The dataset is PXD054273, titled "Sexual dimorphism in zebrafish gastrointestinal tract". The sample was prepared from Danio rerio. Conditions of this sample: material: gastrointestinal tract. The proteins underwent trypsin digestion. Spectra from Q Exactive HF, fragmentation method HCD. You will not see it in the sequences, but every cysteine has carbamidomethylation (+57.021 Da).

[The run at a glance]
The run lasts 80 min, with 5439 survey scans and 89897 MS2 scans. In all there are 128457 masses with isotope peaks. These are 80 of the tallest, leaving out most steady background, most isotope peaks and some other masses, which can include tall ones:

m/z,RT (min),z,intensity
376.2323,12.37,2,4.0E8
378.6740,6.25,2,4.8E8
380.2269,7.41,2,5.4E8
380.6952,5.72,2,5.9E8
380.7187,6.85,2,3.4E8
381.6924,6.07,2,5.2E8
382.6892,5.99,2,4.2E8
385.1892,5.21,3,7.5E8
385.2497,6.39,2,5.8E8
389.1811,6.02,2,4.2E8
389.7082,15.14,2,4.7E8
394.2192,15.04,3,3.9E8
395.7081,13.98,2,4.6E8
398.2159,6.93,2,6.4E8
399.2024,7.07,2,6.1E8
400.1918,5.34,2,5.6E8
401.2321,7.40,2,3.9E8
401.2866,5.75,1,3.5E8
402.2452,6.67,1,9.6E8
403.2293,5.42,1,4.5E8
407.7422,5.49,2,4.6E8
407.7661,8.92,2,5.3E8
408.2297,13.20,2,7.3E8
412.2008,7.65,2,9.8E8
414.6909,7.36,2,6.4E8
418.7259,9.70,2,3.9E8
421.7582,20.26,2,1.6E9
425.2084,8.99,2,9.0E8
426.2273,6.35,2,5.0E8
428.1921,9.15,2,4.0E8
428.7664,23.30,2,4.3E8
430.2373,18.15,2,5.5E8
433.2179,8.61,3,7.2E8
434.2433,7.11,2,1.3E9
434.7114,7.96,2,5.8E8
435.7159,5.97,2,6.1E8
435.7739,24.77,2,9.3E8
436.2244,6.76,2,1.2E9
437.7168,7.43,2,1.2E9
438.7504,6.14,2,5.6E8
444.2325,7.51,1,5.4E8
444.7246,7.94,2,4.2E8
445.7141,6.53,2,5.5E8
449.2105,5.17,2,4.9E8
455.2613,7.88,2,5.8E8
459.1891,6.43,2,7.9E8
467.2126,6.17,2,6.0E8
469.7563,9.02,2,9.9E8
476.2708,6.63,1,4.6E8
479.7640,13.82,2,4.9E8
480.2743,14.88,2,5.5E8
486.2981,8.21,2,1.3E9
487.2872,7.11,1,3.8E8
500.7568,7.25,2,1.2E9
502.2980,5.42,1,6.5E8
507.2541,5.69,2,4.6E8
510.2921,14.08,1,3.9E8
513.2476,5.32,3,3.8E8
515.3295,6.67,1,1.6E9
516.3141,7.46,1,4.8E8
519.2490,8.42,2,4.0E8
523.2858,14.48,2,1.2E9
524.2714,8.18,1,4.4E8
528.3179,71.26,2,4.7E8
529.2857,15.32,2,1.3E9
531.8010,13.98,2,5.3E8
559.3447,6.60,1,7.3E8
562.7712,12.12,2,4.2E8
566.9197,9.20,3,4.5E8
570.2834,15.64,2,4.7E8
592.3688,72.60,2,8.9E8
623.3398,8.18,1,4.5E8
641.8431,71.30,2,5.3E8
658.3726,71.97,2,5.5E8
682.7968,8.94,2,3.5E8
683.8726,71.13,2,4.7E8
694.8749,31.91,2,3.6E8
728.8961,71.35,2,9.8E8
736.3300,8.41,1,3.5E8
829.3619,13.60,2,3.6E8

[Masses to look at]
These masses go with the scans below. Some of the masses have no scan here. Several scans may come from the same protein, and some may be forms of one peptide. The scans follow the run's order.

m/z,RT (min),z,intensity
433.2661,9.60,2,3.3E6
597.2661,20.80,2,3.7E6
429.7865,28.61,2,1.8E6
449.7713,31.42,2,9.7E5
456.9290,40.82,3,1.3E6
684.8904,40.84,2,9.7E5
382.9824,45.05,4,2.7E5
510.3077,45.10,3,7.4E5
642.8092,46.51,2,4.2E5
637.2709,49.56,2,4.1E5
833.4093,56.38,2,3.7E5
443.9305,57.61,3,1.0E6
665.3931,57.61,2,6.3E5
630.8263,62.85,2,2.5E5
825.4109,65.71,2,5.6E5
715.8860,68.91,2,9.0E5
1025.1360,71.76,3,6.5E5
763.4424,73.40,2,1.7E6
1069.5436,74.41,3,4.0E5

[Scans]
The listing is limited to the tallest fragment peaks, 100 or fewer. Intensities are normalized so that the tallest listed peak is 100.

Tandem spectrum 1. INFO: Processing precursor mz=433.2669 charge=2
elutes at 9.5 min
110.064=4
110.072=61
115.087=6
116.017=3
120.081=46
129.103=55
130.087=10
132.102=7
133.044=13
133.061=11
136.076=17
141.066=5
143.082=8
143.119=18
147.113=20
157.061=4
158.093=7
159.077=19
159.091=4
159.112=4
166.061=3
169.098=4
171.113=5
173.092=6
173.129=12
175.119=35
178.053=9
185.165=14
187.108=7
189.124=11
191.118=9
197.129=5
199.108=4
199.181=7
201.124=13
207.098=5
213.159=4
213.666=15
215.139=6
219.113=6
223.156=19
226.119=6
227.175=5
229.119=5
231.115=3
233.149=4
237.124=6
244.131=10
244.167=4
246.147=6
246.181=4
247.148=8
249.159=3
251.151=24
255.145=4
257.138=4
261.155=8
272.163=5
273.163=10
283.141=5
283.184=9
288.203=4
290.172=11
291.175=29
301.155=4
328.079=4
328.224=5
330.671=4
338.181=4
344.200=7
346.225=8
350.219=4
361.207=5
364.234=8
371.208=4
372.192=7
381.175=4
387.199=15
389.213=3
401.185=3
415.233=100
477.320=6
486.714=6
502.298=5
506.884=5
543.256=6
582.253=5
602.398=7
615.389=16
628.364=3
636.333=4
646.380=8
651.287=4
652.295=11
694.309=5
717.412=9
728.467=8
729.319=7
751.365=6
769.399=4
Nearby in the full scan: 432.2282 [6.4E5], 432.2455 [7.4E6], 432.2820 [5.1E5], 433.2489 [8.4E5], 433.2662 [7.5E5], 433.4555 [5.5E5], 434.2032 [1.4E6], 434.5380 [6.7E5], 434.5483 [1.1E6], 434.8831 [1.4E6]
First choice: HLLIQNK
Estimated confidence: 99%
Next best: none
Peak labels:
110.072 → Imm-H
129.103 → y1-H2O
130.087 → y1-NH3
147.113 → y1
223.156 → a2
244.131 → y2-NH3
251.151 → b2
261.155 → y2
346.225 → b3-H2O
364.234 → b3
372.192 → y3-NH3
389.213 → y3
477.320 → b4
502.298 → y4
615.389 → y5
728.467 → y6

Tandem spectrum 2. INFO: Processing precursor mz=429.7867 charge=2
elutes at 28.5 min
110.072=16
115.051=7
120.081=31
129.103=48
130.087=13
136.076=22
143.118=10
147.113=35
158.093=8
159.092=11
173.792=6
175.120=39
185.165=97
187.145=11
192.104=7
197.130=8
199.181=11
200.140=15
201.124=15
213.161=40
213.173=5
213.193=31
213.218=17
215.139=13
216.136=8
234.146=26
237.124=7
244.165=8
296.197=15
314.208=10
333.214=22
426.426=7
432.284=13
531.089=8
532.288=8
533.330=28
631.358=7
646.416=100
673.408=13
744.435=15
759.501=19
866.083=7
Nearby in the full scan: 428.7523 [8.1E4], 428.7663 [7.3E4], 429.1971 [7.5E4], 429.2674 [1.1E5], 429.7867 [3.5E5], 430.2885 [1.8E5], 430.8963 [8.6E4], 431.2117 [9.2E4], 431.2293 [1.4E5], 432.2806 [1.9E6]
First choice: VLLTVVSK
Estimated confidence: 99%
Next best: none
Peak labels:
129.103 → y1-H2O
130.087 → y1-NH3
147.113 → y1
185.165 → a2
187.145 → int. LT-CO
197.130 → int. LT-H2O
201.124 → int. TV
213.161 → b2
215.139 → int. LT
216.136 → y2-H2O
234.146 → y2
296.197 → int. LTV-H2O
314.208 → int. LTV
333.214 → y3
432.284 → y4
533.330 → y5
646.416 → y6
759.501 → y7

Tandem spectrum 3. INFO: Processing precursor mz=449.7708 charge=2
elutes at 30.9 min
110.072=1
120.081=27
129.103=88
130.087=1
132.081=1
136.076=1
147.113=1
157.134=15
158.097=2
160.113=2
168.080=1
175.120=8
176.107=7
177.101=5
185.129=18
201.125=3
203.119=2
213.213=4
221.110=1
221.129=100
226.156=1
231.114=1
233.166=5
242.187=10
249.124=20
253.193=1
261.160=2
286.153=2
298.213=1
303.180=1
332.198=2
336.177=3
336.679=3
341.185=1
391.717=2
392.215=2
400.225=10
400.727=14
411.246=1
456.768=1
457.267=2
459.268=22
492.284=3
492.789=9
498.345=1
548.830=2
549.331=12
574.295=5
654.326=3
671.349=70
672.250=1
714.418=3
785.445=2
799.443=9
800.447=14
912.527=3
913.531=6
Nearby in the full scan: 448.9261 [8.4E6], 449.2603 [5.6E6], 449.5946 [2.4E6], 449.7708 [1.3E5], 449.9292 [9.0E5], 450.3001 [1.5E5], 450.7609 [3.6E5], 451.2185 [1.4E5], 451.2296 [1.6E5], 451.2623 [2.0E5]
First choice: LASELLPR
Estimated confidence: 90%
Next best: none
Peak labels:
157.134 → a2
175.120 → y1
185.129 → b2
498.345 → y4
714.418 → y6

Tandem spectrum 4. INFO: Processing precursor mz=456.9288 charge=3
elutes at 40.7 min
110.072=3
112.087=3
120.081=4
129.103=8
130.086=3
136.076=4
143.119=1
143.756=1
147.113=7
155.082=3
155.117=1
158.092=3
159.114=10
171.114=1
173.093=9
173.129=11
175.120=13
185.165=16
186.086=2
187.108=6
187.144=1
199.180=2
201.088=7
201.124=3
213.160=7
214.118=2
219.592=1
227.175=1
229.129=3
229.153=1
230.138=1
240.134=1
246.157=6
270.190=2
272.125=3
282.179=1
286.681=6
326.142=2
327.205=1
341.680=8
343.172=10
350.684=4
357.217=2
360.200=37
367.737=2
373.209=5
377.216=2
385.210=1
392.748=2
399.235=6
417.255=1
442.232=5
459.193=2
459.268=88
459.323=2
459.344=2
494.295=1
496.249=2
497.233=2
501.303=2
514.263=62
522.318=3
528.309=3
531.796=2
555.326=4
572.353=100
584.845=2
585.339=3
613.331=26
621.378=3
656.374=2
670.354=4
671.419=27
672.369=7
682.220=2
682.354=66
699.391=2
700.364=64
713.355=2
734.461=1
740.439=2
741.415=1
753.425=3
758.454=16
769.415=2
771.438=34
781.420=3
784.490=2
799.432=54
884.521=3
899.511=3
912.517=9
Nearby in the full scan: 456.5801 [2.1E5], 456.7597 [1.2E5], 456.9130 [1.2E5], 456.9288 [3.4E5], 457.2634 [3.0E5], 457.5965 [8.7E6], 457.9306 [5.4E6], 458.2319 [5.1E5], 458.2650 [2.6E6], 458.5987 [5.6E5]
First choice: AELGVDLGIKPEK
Estimated confidence: 90%
Next best: none
Peak labels:
129.103 → y1-H2O
130.086 → y1-NH3
147.113 → y1
173.093 → a2
187.108 → y3^2
201.088 → b2
327.205 → y6-H2O^2
373.209 → y3
392.748 → y7^2
501.303 → y4
528.309 → y10^2
584.845 → y11^2
671.419 → y6
784.490 → y7
899.511 → y8
Looks chimeric with: RIEDVSVLVNAR (3+, m/z 457.60): y1 175.120, y2 246.157, b2 270.190, y3 360.200, b3 399.235, y4 459.268, b4 514.263, y5 572.353, b5 613.331, b6 700.364, y7 758.454, b7 799.432, b8 912.517

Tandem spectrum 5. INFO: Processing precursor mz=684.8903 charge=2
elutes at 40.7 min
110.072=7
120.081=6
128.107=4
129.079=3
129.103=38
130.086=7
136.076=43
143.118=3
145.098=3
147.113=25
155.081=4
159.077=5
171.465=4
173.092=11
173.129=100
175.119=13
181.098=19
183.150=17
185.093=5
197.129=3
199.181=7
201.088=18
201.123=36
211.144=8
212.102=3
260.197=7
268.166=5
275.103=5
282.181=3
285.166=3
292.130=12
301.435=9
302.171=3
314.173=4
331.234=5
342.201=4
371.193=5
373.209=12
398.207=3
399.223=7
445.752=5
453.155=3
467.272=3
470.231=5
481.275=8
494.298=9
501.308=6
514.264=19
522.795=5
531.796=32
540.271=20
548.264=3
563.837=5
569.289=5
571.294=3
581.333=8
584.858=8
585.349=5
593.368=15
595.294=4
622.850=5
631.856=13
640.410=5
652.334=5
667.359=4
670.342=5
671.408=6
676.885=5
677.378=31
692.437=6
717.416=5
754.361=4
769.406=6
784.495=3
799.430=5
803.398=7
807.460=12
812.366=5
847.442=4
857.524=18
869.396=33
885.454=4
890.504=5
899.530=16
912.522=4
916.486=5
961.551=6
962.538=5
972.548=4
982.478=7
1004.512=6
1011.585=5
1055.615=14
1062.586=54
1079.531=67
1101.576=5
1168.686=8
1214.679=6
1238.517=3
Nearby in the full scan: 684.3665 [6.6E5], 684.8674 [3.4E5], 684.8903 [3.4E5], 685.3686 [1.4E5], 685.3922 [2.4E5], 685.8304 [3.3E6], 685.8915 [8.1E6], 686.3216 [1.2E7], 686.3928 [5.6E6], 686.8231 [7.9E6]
Same neutral mass as scan 4, in a different charge state and at about the same time. Shared peaks include that scan's b2, y1, y3, y4, y6, y7, y8 and y11^2.
First choice: AELGVDLGIKPEK
Estimated confidence: 90%
Next best: none
Peak labels:
129.103 → y1-H2O
130.086 → y1-NH3
147.113 → y1
173.092 → a2
201.088 → b2
314.173 → b3
371.193 → b4
373.209 → y3
501.308 → y4
584.858 → y11^2
671.408 → y6
784.495 → y7
899.530 → y8
1055.615 → y10
1168.686 → y11

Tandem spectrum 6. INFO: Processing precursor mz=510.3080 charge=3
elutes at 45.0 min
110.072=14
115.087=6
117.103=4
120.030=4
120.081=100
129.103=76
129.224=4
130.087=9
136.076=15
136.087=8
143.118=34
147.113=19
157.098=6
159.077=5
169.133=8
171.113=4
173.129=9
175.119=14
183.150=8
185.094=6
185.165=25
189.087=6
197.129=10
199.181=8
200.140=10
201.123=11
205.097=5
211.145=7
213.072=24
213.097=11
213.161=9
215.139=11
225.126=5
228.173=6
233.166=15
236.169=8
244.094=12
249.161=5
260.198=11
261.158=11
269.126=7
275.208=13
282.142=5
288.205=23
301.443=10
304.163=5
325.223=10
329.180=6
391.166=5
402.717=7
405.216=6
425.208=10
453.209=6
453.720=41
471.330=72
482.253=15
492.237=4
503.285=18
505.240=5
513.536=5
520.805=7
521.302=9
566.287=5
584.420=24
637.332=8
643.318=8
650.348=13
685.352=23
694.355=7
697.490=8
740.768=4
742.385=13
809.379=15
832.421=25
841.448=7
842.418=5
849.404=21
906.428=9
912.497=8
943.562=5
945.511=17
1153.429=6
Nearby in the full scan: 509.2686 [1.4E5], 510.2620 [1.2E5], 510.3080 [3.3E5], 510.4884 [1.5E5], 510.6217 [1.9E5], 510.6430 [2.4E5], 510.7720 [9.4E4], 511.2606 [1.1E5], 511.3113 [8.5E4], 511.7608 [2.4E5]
First choice: AKEIGADFLLPVKK
Estimated confidence: 99%
Next best: none
Peak labels:
120.081 → Imm-F
129.103 → y1-H2O
130.087 → y1-NH3
147.113 → y1
200.140 → b2
236.169 → y4^2
244.094 → int. GAD
275.208 → y2
325.223 → int. PVK
329.180 → b3
471.330 → y4
584.420 → y5
685.352 → b7
697.490 → y6
832.421 → b8
945.511 → b9

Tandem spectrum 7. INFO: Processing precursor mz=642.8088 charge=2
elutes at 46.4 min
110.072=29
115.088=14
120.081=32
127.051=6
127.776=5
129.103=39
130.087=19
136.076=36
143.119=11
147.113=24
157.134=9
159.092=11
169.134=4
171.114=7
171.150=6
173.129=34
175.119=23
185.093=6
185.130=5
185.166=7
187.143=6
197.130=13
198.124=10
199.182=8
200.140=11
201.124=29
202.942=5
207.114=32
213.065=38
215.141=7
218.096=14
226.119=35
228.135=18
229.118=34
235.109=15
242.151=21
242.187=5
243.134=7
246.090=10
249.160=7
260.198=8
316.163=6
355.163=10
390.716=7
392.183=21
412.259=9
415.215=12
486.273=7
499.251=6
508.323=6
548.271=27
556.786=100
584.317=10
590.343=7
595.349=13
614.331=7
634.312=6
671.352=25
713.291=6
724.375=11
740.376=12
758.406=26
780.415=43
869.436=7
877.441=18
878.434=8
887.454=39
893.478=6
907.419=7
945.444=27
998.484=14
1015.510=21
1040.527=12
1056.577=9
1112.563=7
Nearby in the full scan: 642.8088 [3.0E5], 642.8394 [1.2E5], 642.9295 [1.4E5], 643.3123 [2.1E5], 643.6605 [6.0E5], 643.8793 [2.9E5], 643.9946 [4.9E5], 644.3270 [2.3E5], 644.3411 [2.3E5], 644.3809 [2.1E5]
First choice: GDPQEYSTFLK
Estimated confidence: 99%
Next best: none
Peak labels:
120.081 → Imm-F
129.103 → y1-H2O
130.087 → y1-NH3
136.076 → Imm-Y
147.113 → y1
242.187 → y2-H2O
260.198 → y2
355.163 → int. PQE
499.251 → y8-H2O^2
548.271 → y9-NH3^2
556.786 → y9^2
595.349 → y5
758.406 → y6
869.436 → y7-H2O
887.454 → y7
998.484 → y8-NH3
1015.510 → y8
1112.563 → y9

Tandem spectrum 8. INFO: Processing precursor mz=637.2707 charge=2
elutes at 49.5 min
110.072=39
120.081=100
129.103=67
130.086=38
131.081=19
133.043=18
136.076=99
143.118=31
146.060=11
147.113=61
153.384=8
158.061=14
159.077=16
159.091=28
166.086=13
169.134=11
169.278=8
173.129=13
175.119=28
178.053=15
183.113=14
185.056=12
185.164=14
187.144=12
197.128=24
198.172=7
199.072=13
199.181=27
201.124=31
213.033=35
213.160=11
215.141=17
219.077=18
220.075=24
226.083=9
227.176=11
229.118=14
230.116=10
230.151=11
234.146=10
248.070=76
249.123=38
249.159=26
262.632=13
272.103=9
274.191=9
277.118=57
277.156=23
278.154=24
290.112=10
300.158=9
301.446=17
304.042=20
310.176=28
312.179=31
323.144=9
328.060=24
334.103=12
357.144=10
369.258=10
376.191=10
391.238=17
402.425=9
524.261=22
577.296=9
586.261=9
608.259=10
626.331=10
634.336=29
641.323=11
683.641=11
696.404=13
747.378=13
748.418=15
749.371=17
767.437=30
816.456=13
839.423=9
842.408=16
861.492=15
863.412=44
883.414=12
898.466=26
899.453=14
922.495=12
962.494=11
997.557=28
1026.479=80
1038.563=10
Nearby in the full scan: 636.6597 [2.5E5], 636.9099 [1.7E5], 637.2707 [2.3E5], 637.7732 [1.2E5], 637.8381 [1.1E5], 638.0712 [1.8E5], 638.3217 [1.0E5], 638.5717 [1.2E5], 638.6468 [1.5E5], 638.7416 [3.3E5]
First choice: SCYNDGWLMK
Estimated confidence: 99%
Next best: none
Peak labels:
129.103 → y1-H2O
130.086 → y1-NH3
133.043 → Imm-C(cam)
136.076 → Imm-Y
147.113 → y1
159.091 → Imm-W
220.075 → a2
248.070 → b2
278.154 → y2
391.238 → y3
634.336 → y5
749.371 → y6
863.412 → y7
1026.479 → y8

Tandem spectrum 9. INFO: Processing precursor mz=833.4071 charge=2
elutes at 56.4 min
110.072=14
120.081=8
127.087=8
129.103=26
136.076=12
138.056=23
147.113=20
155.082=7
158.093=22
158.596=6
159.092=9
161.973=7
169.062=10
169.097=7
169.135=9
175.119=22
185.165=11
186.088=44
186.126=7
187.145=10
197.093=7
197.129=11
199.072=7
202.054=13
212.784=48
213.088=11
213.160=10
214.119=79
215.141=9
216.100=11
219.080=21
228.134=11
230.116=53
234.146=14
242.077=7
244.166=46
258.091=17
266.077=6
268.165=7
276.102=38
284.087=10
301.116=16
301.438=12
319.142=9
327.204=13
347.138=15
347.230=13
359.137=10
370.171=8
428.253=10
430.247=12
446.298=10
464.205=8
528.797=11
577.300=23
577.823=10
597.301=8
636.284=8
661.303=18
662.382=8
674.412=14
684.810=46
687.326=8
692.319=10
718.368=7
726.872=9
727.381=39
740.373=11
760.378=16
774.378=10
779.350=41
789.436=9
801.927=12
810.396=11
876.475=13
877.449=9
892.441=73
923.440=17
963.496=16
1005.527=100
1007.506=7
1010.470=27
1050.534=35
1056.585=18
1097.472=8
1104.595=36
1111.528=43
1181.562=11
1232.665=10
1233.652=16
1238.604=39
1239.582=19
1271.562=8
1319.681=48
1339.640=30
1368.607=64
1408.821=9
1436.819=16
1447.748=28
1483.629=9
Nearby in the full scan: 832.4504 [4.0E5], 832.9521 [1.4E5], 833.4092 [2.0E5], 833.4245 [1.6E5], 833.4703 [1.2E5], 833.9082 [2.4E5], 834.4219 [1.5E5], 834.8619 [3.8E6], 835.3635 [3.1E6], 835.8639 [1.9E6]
First choice: AM[+15.9949]GASQVIISDLSSDR
Estimated confidence: 99%
Next best: none
Peak labels:
155.082 → b2-CH4SO
158.093 → y1-NH3
175.119 → y1
216.100 → int. GAS
219.080 → b2
258.091 → b3-H2O
276.102 → b3
319.142 → a4
347.138 → b4
370.171 → b5-CH4SO
428.253 → int. SQVI
464.205 → y4
577.300 → y5
597.301 → b7-CH4SO
661.303 → b7
692.319 → y6
774.378 → b8
779.350 → y7
892.441 → y8
1005.527 → y9
1104.595 → y10
1232.665 → y11
1319.681 → y12
1447.748 → y14

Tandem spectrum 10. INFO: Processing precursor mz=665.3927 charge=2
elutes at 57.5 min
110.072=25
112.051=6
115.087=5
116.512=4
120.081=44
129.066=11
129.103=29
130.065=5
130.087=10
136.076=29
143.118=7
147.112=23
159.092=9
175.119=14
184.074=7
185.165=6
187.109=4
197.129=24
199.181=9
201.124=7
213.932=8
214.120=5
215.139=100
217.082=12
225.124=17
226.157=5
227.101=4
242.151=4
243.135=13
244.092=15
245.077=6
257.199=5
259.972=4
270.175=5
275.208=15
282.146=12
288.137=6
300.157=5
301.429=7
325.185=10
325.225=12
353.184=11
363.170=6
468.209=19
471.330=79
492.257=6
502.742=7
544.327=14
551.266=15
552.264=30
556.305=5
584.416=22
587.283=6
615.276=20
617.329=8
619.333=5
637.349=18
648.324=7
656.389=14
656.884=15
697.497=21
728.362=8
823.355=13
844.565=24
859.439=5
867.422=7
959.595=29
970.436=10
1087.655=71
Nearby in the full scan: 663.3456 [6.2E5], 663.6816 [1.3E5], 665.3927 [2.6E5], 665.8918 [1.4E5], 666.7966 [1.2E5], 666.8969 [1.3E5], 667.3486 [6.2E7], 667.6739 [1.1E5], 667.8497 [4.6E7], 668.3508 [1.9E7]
Against scan 6, the neutral mass is about 199.13 Da lighter. The peaks in common include that scan's y1, y2, y4, y5 and y6.
First choice: EIGADFLLPVKK
Estimated confidence: 99%
Next best: none
Peak labels:
120.081 → Imm-F
129.066 → int. GA
129.103 → y1-H2O
130.087 → y1-NH3
147.112 → y1
197.129 → int. PV
215.139 → a2
225.124 → b2-H2O
242.151 → int. IGA
243.135 → b2
244.092 → int. GAD
257.199 → y2-H2O
275.208 → y2
282.146 → b3-H2O
300.157 → b3
325.225 → int. PVK
353.184 → b4-H2O
468.209 → b5-H2O
471.330 → y4
544.327 → y10^2
584.416 → y5
615.276 → b6-H2O
656.389 → precursor-H2O^2
656.884 → precursor-NH3^2
697.497 → y6
728.362 → b7-H2O
844.565 → y7
959.595 → y8
1087.655 → y10

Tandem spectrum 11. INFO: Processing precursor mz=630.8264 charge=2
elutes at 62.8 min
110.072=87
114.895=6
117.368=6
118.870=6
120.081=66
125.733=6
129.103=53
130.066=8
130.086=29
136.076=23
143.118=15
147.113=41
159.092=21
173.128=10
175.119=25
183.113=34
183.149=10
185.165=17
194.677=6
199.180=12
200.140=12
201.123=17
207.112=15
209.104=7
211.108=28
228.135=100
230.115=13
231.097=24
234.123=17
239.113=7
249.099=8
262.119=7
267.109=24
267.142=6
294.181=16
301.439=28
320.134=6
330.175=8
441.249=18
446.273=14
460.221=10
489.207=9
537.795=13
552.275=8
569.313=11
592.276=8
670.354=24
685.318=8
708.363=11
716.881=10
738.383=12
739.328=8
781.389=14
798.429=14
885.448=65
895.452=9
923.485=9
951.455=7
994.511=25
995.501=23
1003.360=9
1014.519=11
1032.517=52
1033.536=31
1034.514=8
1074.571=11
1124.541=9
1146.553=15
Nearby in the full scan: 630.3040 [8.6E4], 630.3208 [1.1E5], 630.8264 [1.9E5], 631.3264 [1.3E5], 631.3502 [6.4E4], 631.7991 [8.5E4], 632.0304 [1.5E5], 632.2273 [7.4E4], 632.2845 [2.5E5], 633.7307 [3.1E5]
First choice: LNFSQTQFFK with an M+1 precursor
Estimated confidence: 99%
Next best: none
Peak labels:
120.081 → Imm-F
129.103 → y1-H2O
130.086 → y1-NH3
147.113 → y1
200.140 → a2
211.108 → b2-NH3
228.135 → b2
230.115 → int. QT
234.123 → int. NF-CO
262.119 → int. NF
294.181 → y2
441.249 → y3
552.275 → y4-NH3
569.313 → y4
670.354 → y5
781.389 → y6-NH3
885.448 → y7
1032.517 → y8
1146.553 → y9

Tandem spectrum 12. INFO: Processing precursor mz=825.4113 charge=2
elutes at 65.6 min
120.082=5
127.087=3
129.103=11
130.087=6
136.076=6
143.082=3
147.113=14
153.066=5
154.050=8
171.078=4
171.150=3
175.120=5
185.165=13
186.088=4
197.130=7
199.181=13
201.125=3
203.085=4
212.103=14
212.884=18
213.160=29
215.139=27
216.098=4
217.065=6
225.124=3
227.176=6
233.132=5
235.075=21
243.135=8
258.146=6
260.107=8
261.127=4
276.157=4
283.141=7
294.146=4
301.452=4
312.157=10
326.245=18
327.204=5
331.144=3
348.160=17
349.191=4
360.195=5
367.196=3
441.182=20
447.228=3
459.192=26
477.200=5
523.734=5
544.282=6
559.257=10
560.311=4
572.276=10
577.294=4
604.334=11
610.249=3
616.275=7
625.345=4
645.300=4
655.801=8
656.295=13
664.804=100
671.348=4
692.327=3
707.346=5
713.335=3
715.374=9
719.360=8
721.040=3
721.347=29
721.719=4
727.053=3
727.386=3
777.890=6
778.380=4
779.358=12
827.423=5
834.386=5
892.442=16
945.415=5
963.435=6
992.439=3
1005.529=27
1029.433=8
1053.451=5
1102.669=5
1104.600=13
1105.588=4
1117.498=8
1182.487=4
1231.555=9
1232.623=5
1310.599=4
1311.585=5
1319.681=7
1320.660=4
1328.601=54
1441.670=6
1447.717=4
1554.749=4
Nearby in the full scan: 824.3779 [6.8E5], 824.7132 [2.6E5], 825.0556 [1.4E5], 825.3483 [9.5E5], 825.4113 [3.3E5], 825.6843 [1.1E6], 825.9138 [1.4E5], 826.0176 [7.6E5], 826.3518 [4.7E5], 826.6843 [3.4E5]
Relative to scan 9, this peptide measures about 15.99 Da lighter. The peaks in common include scan 9's y5, y6, y7, y8, y9, y10, y12 and y14. Shifted by that mass: that scan's b2 to 203.085, b3 to 260.107, b4 to 331.144, b7 to 645.300.
First choice: AMGASQVIISDLSSDR
Estimated confidence: 90%
Next best: none
Peak labels:
175.120 → y1
203.085 → b2
260.107 → b3
331.144 → b4
544.282 → y10-NH3^2
577.294 → y5
645.300 → b7
692.327 → y6
715.374 → y14-H2O^2
779.358 → y7
892.442 → y8
1005.529 → y9
1104.600 → y10
1319.681 → y12
1447.717 → y14

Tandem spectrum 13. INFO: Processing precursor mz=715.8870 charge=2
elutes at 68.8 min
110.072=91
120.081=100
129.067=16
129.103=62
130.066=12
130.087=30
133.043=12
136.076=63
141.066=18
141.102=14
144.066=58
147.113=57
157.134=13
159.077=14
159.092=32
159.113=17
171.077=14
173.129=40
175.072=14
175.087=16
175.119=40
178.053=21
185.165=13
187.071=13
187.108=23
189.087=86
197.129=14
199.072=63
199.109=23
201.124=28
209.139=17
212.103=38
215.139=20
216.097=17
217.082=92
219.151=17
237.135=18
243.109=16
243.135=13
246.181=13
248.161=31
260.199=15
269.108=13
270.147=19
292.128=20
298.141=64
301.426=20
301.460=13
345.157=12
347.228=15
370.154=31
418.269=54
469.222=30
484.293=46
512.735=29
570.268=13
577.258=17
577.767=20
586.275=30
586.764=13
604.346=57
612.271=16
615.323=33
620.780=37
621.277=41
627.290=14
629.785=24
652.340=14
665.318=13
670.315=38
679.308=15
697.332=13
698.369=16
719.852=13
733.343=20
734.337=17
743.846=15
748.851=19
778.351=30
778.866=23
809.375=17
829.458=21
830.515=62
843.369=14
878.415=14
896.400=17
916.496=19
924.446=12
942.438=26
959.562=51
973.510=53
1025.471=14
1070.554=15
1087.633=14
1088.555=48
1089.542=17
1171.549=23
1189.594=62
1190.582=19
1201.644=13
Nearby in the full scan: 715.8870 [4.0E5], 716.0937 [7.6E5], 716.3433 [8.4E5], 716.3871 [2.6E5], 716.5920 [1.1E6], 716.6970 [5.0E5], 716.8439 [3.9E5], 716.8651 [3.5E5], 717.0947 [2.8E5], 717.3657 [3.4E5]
First choice: GTANQELLWSALK
Estimated confidence: 99%
Next best: none
Peak labels:
129.103 → y1-H2O
130.087 → y1-NH3
141.066 → b2-H2O
147.113 → y1
159.077 → b2
159.092 → Imm-W
212.103 → b3-H2O
260.199 → y2
418.269 → y4
604.346 → y5
830.515 → y7
959.562 → y8
1087.633 → y9
1201.644 → y10

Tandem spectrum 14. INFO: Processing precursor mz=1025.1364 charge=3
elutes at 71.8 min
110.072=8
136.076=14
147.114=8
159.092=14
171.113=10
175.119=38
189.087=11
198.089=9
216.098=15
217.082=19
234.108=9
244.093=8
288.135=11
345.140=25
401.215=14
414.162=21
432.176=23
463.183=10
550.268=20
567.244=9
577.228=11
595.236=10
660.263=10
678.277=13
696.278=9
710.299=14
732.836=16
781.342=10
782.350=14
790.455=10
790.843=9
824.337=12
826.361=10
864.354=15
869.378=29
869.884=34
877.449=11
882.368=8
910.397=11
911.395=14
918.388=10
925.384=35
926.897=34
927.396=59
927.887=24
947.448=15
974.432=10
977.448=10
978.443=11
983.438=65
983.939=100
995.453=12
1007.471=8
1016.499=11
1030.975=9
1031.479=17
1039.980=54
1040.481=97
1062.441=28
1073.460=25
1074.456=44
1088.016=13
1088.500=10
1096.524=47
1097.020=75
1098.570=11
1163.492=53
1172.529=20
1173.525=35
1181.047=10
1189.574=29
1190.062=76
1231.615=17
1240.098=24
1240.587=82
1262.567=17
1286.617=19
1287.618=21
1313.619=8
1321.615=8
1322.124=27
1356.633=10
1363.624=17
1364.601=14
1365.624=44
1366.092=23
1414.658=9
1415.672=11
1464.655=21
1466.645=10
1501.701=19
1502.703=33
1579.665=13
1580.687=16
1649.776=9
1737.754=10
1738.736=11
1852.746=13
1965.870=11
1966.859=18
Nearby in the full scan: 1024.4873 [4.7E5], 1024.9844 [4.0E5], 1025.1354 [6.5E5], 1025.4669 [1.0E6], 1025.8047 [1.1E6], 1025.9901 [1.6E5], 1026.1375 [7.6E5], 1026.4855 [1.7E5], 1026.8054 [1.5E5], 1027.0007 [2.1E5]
First choice: TDQSYTWLILDSADTTVTHTNCPYDR
Estimated confidence: 75%
Next best: none
Peak labels:
110.072 → Imm-H
136.076 → Imm-Y
159.092 → Imm-W
175.119 → y1
189.087 → a2
198.089 → int. QS-H2O
216.098 → int. QS
217.082 → b2
244.093 → int. DQ
288.135 → int. TW
345.140 → b3
414.162 → b4-H2O
432.176 → b4
550.268 → y4
567.244 → a5
577.228 → b5-H2O
595.236 → b5
678.277 → b6-H2O
696.278 → b6
710.299 → y5
732.836 → y12^2
781.342 → y13-H2O^2
824.337 → y6
864.354 → b7-H2O
869.378 → y15^2
869.884 → y15^2 isotope
882.368 → b7
918.388 → y16-NH3^2
925.384 → y7
926.897 → y16^2
927.396 → y16^2 isotope
974.432 → y17-H2O^2
977.448 → b8-H2O
978.443 → b8-H2O isotope
983.438 → y17^2
983.939 → y17^2 isotope
995.453 → b8
1030.975 → y18-H2O^2
1031.479 → y18-NH3^2
1039.980 → y18^2
1040.481 → y18^2 isotope
1062.441 → y8
1088.016 → y19-NH3^2
1096.524 → y19^2
1097.020 → y19^2 isotope
1163.492 → y9
1181.047 → y20-NH3^2
1189.574 → y20^2
1240.098 → y21^2
1262.567 → y10
1321.615 → y22^2
1356.633 → y23-NH3^2
1363.624 → y11
1464.655 → y12
1579.665 → y13
1737.754 → y15
1965.870 → y17
1966.859 → y17 isotope

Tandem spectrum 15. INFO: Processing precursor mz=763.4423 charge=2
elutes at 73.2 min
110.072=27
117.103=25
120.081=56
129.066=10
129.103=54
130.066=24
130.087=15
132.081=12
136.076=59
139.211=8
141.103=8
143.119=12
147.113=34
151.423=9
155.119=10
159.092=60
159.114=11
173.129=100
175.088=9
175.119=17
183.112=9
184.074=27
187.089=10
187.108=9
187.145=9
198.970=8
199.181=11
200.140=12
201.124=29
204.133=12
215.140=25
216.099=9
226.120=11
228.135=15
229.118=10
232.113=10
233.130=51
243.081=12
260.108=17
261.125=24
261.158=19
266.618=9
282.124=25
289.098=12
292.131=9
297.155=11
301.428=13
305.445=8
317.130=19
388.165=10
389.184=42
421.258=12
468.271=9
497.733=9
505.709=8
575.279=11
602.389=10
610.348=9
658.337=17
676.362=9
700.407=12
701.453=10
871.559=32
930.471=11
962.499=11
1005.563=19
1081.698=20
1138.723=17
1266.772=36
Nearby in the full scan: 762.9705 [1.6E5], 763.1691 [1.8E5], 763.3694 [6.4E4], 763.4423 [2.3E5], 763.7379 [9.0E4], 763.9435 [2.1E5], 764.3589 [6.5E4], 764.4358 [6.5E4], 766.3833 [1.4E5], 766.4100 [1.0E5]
First choice: VCGAGPIGLVSLLAAK
Estimated confidence: 99%
Next best: none
Peak labels:
129.103 → y1-H2O
130.087 → y1-NH3
147.113 → y1
200.140 → y2-H2O
201.124 → y2-NH3
232.113 → a2
260.108 → b2
317.130 → b3
388.165 → b4
602.389 → y6
701.453 → y7
871.559 → y9
1081.698 → y11
1138.723 → y12
1266.772 → y14

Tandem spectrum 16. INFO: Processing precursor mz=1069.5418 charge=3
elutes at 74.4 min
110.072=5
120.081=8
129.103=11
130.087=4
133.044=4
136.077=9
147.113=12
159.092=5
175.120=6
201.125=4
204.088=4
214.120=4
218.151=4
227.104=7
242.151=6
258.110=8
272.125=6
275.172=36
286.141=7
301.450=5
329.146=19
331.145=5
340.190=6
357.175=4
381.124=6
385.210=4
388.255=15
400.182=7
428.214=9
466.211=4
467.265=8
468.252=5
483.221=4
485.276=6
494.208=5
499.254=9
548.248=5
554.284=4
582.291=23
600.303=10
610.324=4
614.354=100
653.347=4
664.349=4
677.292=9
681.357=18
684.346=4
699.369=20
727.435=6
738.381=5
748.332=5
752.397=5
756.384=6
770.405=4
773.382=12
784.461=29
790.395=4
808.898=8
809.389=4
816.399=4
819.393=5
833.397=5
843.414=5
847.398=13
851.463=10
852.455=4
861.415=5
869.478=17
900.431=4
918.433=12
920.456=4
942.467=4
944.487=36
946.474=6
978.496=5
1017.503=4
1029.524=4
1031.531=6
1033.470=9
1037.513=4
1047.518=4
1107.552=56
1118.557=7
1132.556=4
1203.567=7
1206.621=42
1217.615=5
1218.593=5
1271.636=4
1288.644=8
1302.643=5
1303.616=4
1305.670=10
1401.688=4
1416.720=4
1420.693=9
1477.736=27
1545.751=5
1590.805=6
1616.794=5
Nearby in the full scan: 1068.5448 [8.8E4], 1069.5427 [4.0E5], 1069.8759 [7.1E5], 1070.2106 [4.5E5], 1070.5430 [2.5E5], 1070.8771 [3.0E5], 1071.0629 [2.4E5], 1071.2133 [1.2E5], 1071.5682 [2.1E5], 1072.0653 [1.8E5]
First choice: VDGGVATVGISNFAQEALGDVVYCGLPEIGAK
Estimated confidence: 99%
Next best: none
Peak labels:
120.081 → Imm-F
129.103 → y1-H2O
130.087 → y1-NH3
133.044 → Imm-C(cam)
136.077 → Imm-Y
147.113 → y1
201.125 → y2-NH3
214.120 → int. GGV
218.151 → y2
227.104 → int. PE
242.151 → int. ALG
258.110 → int. QE
272.125 → b3
275.172 → y3
286.141 → int. LGD
329.146 → b4
331.145 → int. CGL
340.190 → int. LPE
357.175 → int. ALGD
381.124 → int. YCG
385.210 → int. LGDV
388.255 → y4
400.182 → int. AQEA
428.214 → b5
494.208 → int. YCGL
499.254 → b6
554.284 → y10^2
582.291 → b7-H2O
600.303 → b7
614.354 → y6
653.347 → y12^2
681.357 → b8-H2O
699.369 → b8
727.435 → y7
738.381 → b9-H2O
756.384 → b9
784.461 → y8
851.463 → b10-H2O
869.478 → b10
944.487 → y9
1107.552 → y10
1206.621 → y11
1217.615 → b13
1271.636 → b14-NH3
1288.644 → b14
1305.670 → y12
1416.720 → b15
1477.736 → y14
1545.751 → b16
1590.805 → y15
1616.794 → b17

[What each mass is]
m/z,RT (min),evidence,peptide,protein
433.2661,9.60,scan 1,HLLIQNK,allantoinase (A0AB13ABT0)
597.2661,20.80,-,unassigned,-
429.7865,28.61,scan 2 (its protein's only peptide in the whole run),VLLTVVSK,dhrs13l1 (rests on one peptide)
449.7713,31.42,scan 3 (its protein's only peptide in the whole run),LASELLPR,tbrg4 (rests on one peptide)
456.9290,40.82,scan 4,AELGVDLGIKPEK,mtdha
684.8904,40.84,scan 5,AELGVDLGIKPEK,mtdha
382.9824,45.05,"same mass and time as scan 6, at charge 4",AKEIGADFLLPVKK,sord
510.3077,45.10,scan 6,AKEIGADFLLPVKK,sord
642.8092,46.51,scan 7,GDPQEYSTFLK,allantoinase (A0AB13ABT0)
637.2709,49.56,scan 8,SCYNDGWLMK,gcsha
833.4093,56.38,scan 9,AM[+15.9949]GASQVIISDLSSDR,sord
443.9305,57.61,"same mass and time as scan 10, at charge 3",EIGADFLLPVKK,sord
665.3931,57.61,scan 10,EIGADFLLPVKK,sord
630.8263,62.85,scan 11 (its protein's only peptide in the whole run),LNFSQTQFFK with an M+1 precursor,tbrg4 (rests on one peptide)
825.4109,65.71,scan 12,AMGASQVIISDLSSDR,sord
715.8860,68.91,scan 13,GTANQELLWSALK,allantoinase (A0AB13ABT0)
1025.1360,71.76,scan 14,TDQSYTWLILDSADTTVTHTNCPYDR (uncertain),-
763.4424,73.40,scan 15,VCGAGPIGLVSLLAAK,sord
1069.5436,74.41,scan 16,VDGGVATVGISNFAQEALGDVVYCGLPEIGAK,gcsha

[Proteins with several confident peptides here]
- Scans 1, 7 and 13: 3 peptides of allantoinase (zgc:103559, A0AB13ABT0). These scans cover residues 202-212, 292-304 and 448-454 of its 459 residues.
- Scans 3 and 11: 2 peptides of FAST kinase domain-containing protein 4 (tbrg4, E7F3K7). These scans cover residues 305-314 and 316-323 of its 631 residues.
- Scans 6, 9, 10, 12 and 15: 4 peptides of Sorbitol dehydrogenase (sord, F1Q713). These scans cover residues 174-205 and 209-222 of its 354 residues.
- Scans 8 and 16: 2 peptides of Glycine cleavage system H protein (gcsha, Q5BJB5). These scans cover residues 63-94 and 138-147 of its 174 residues.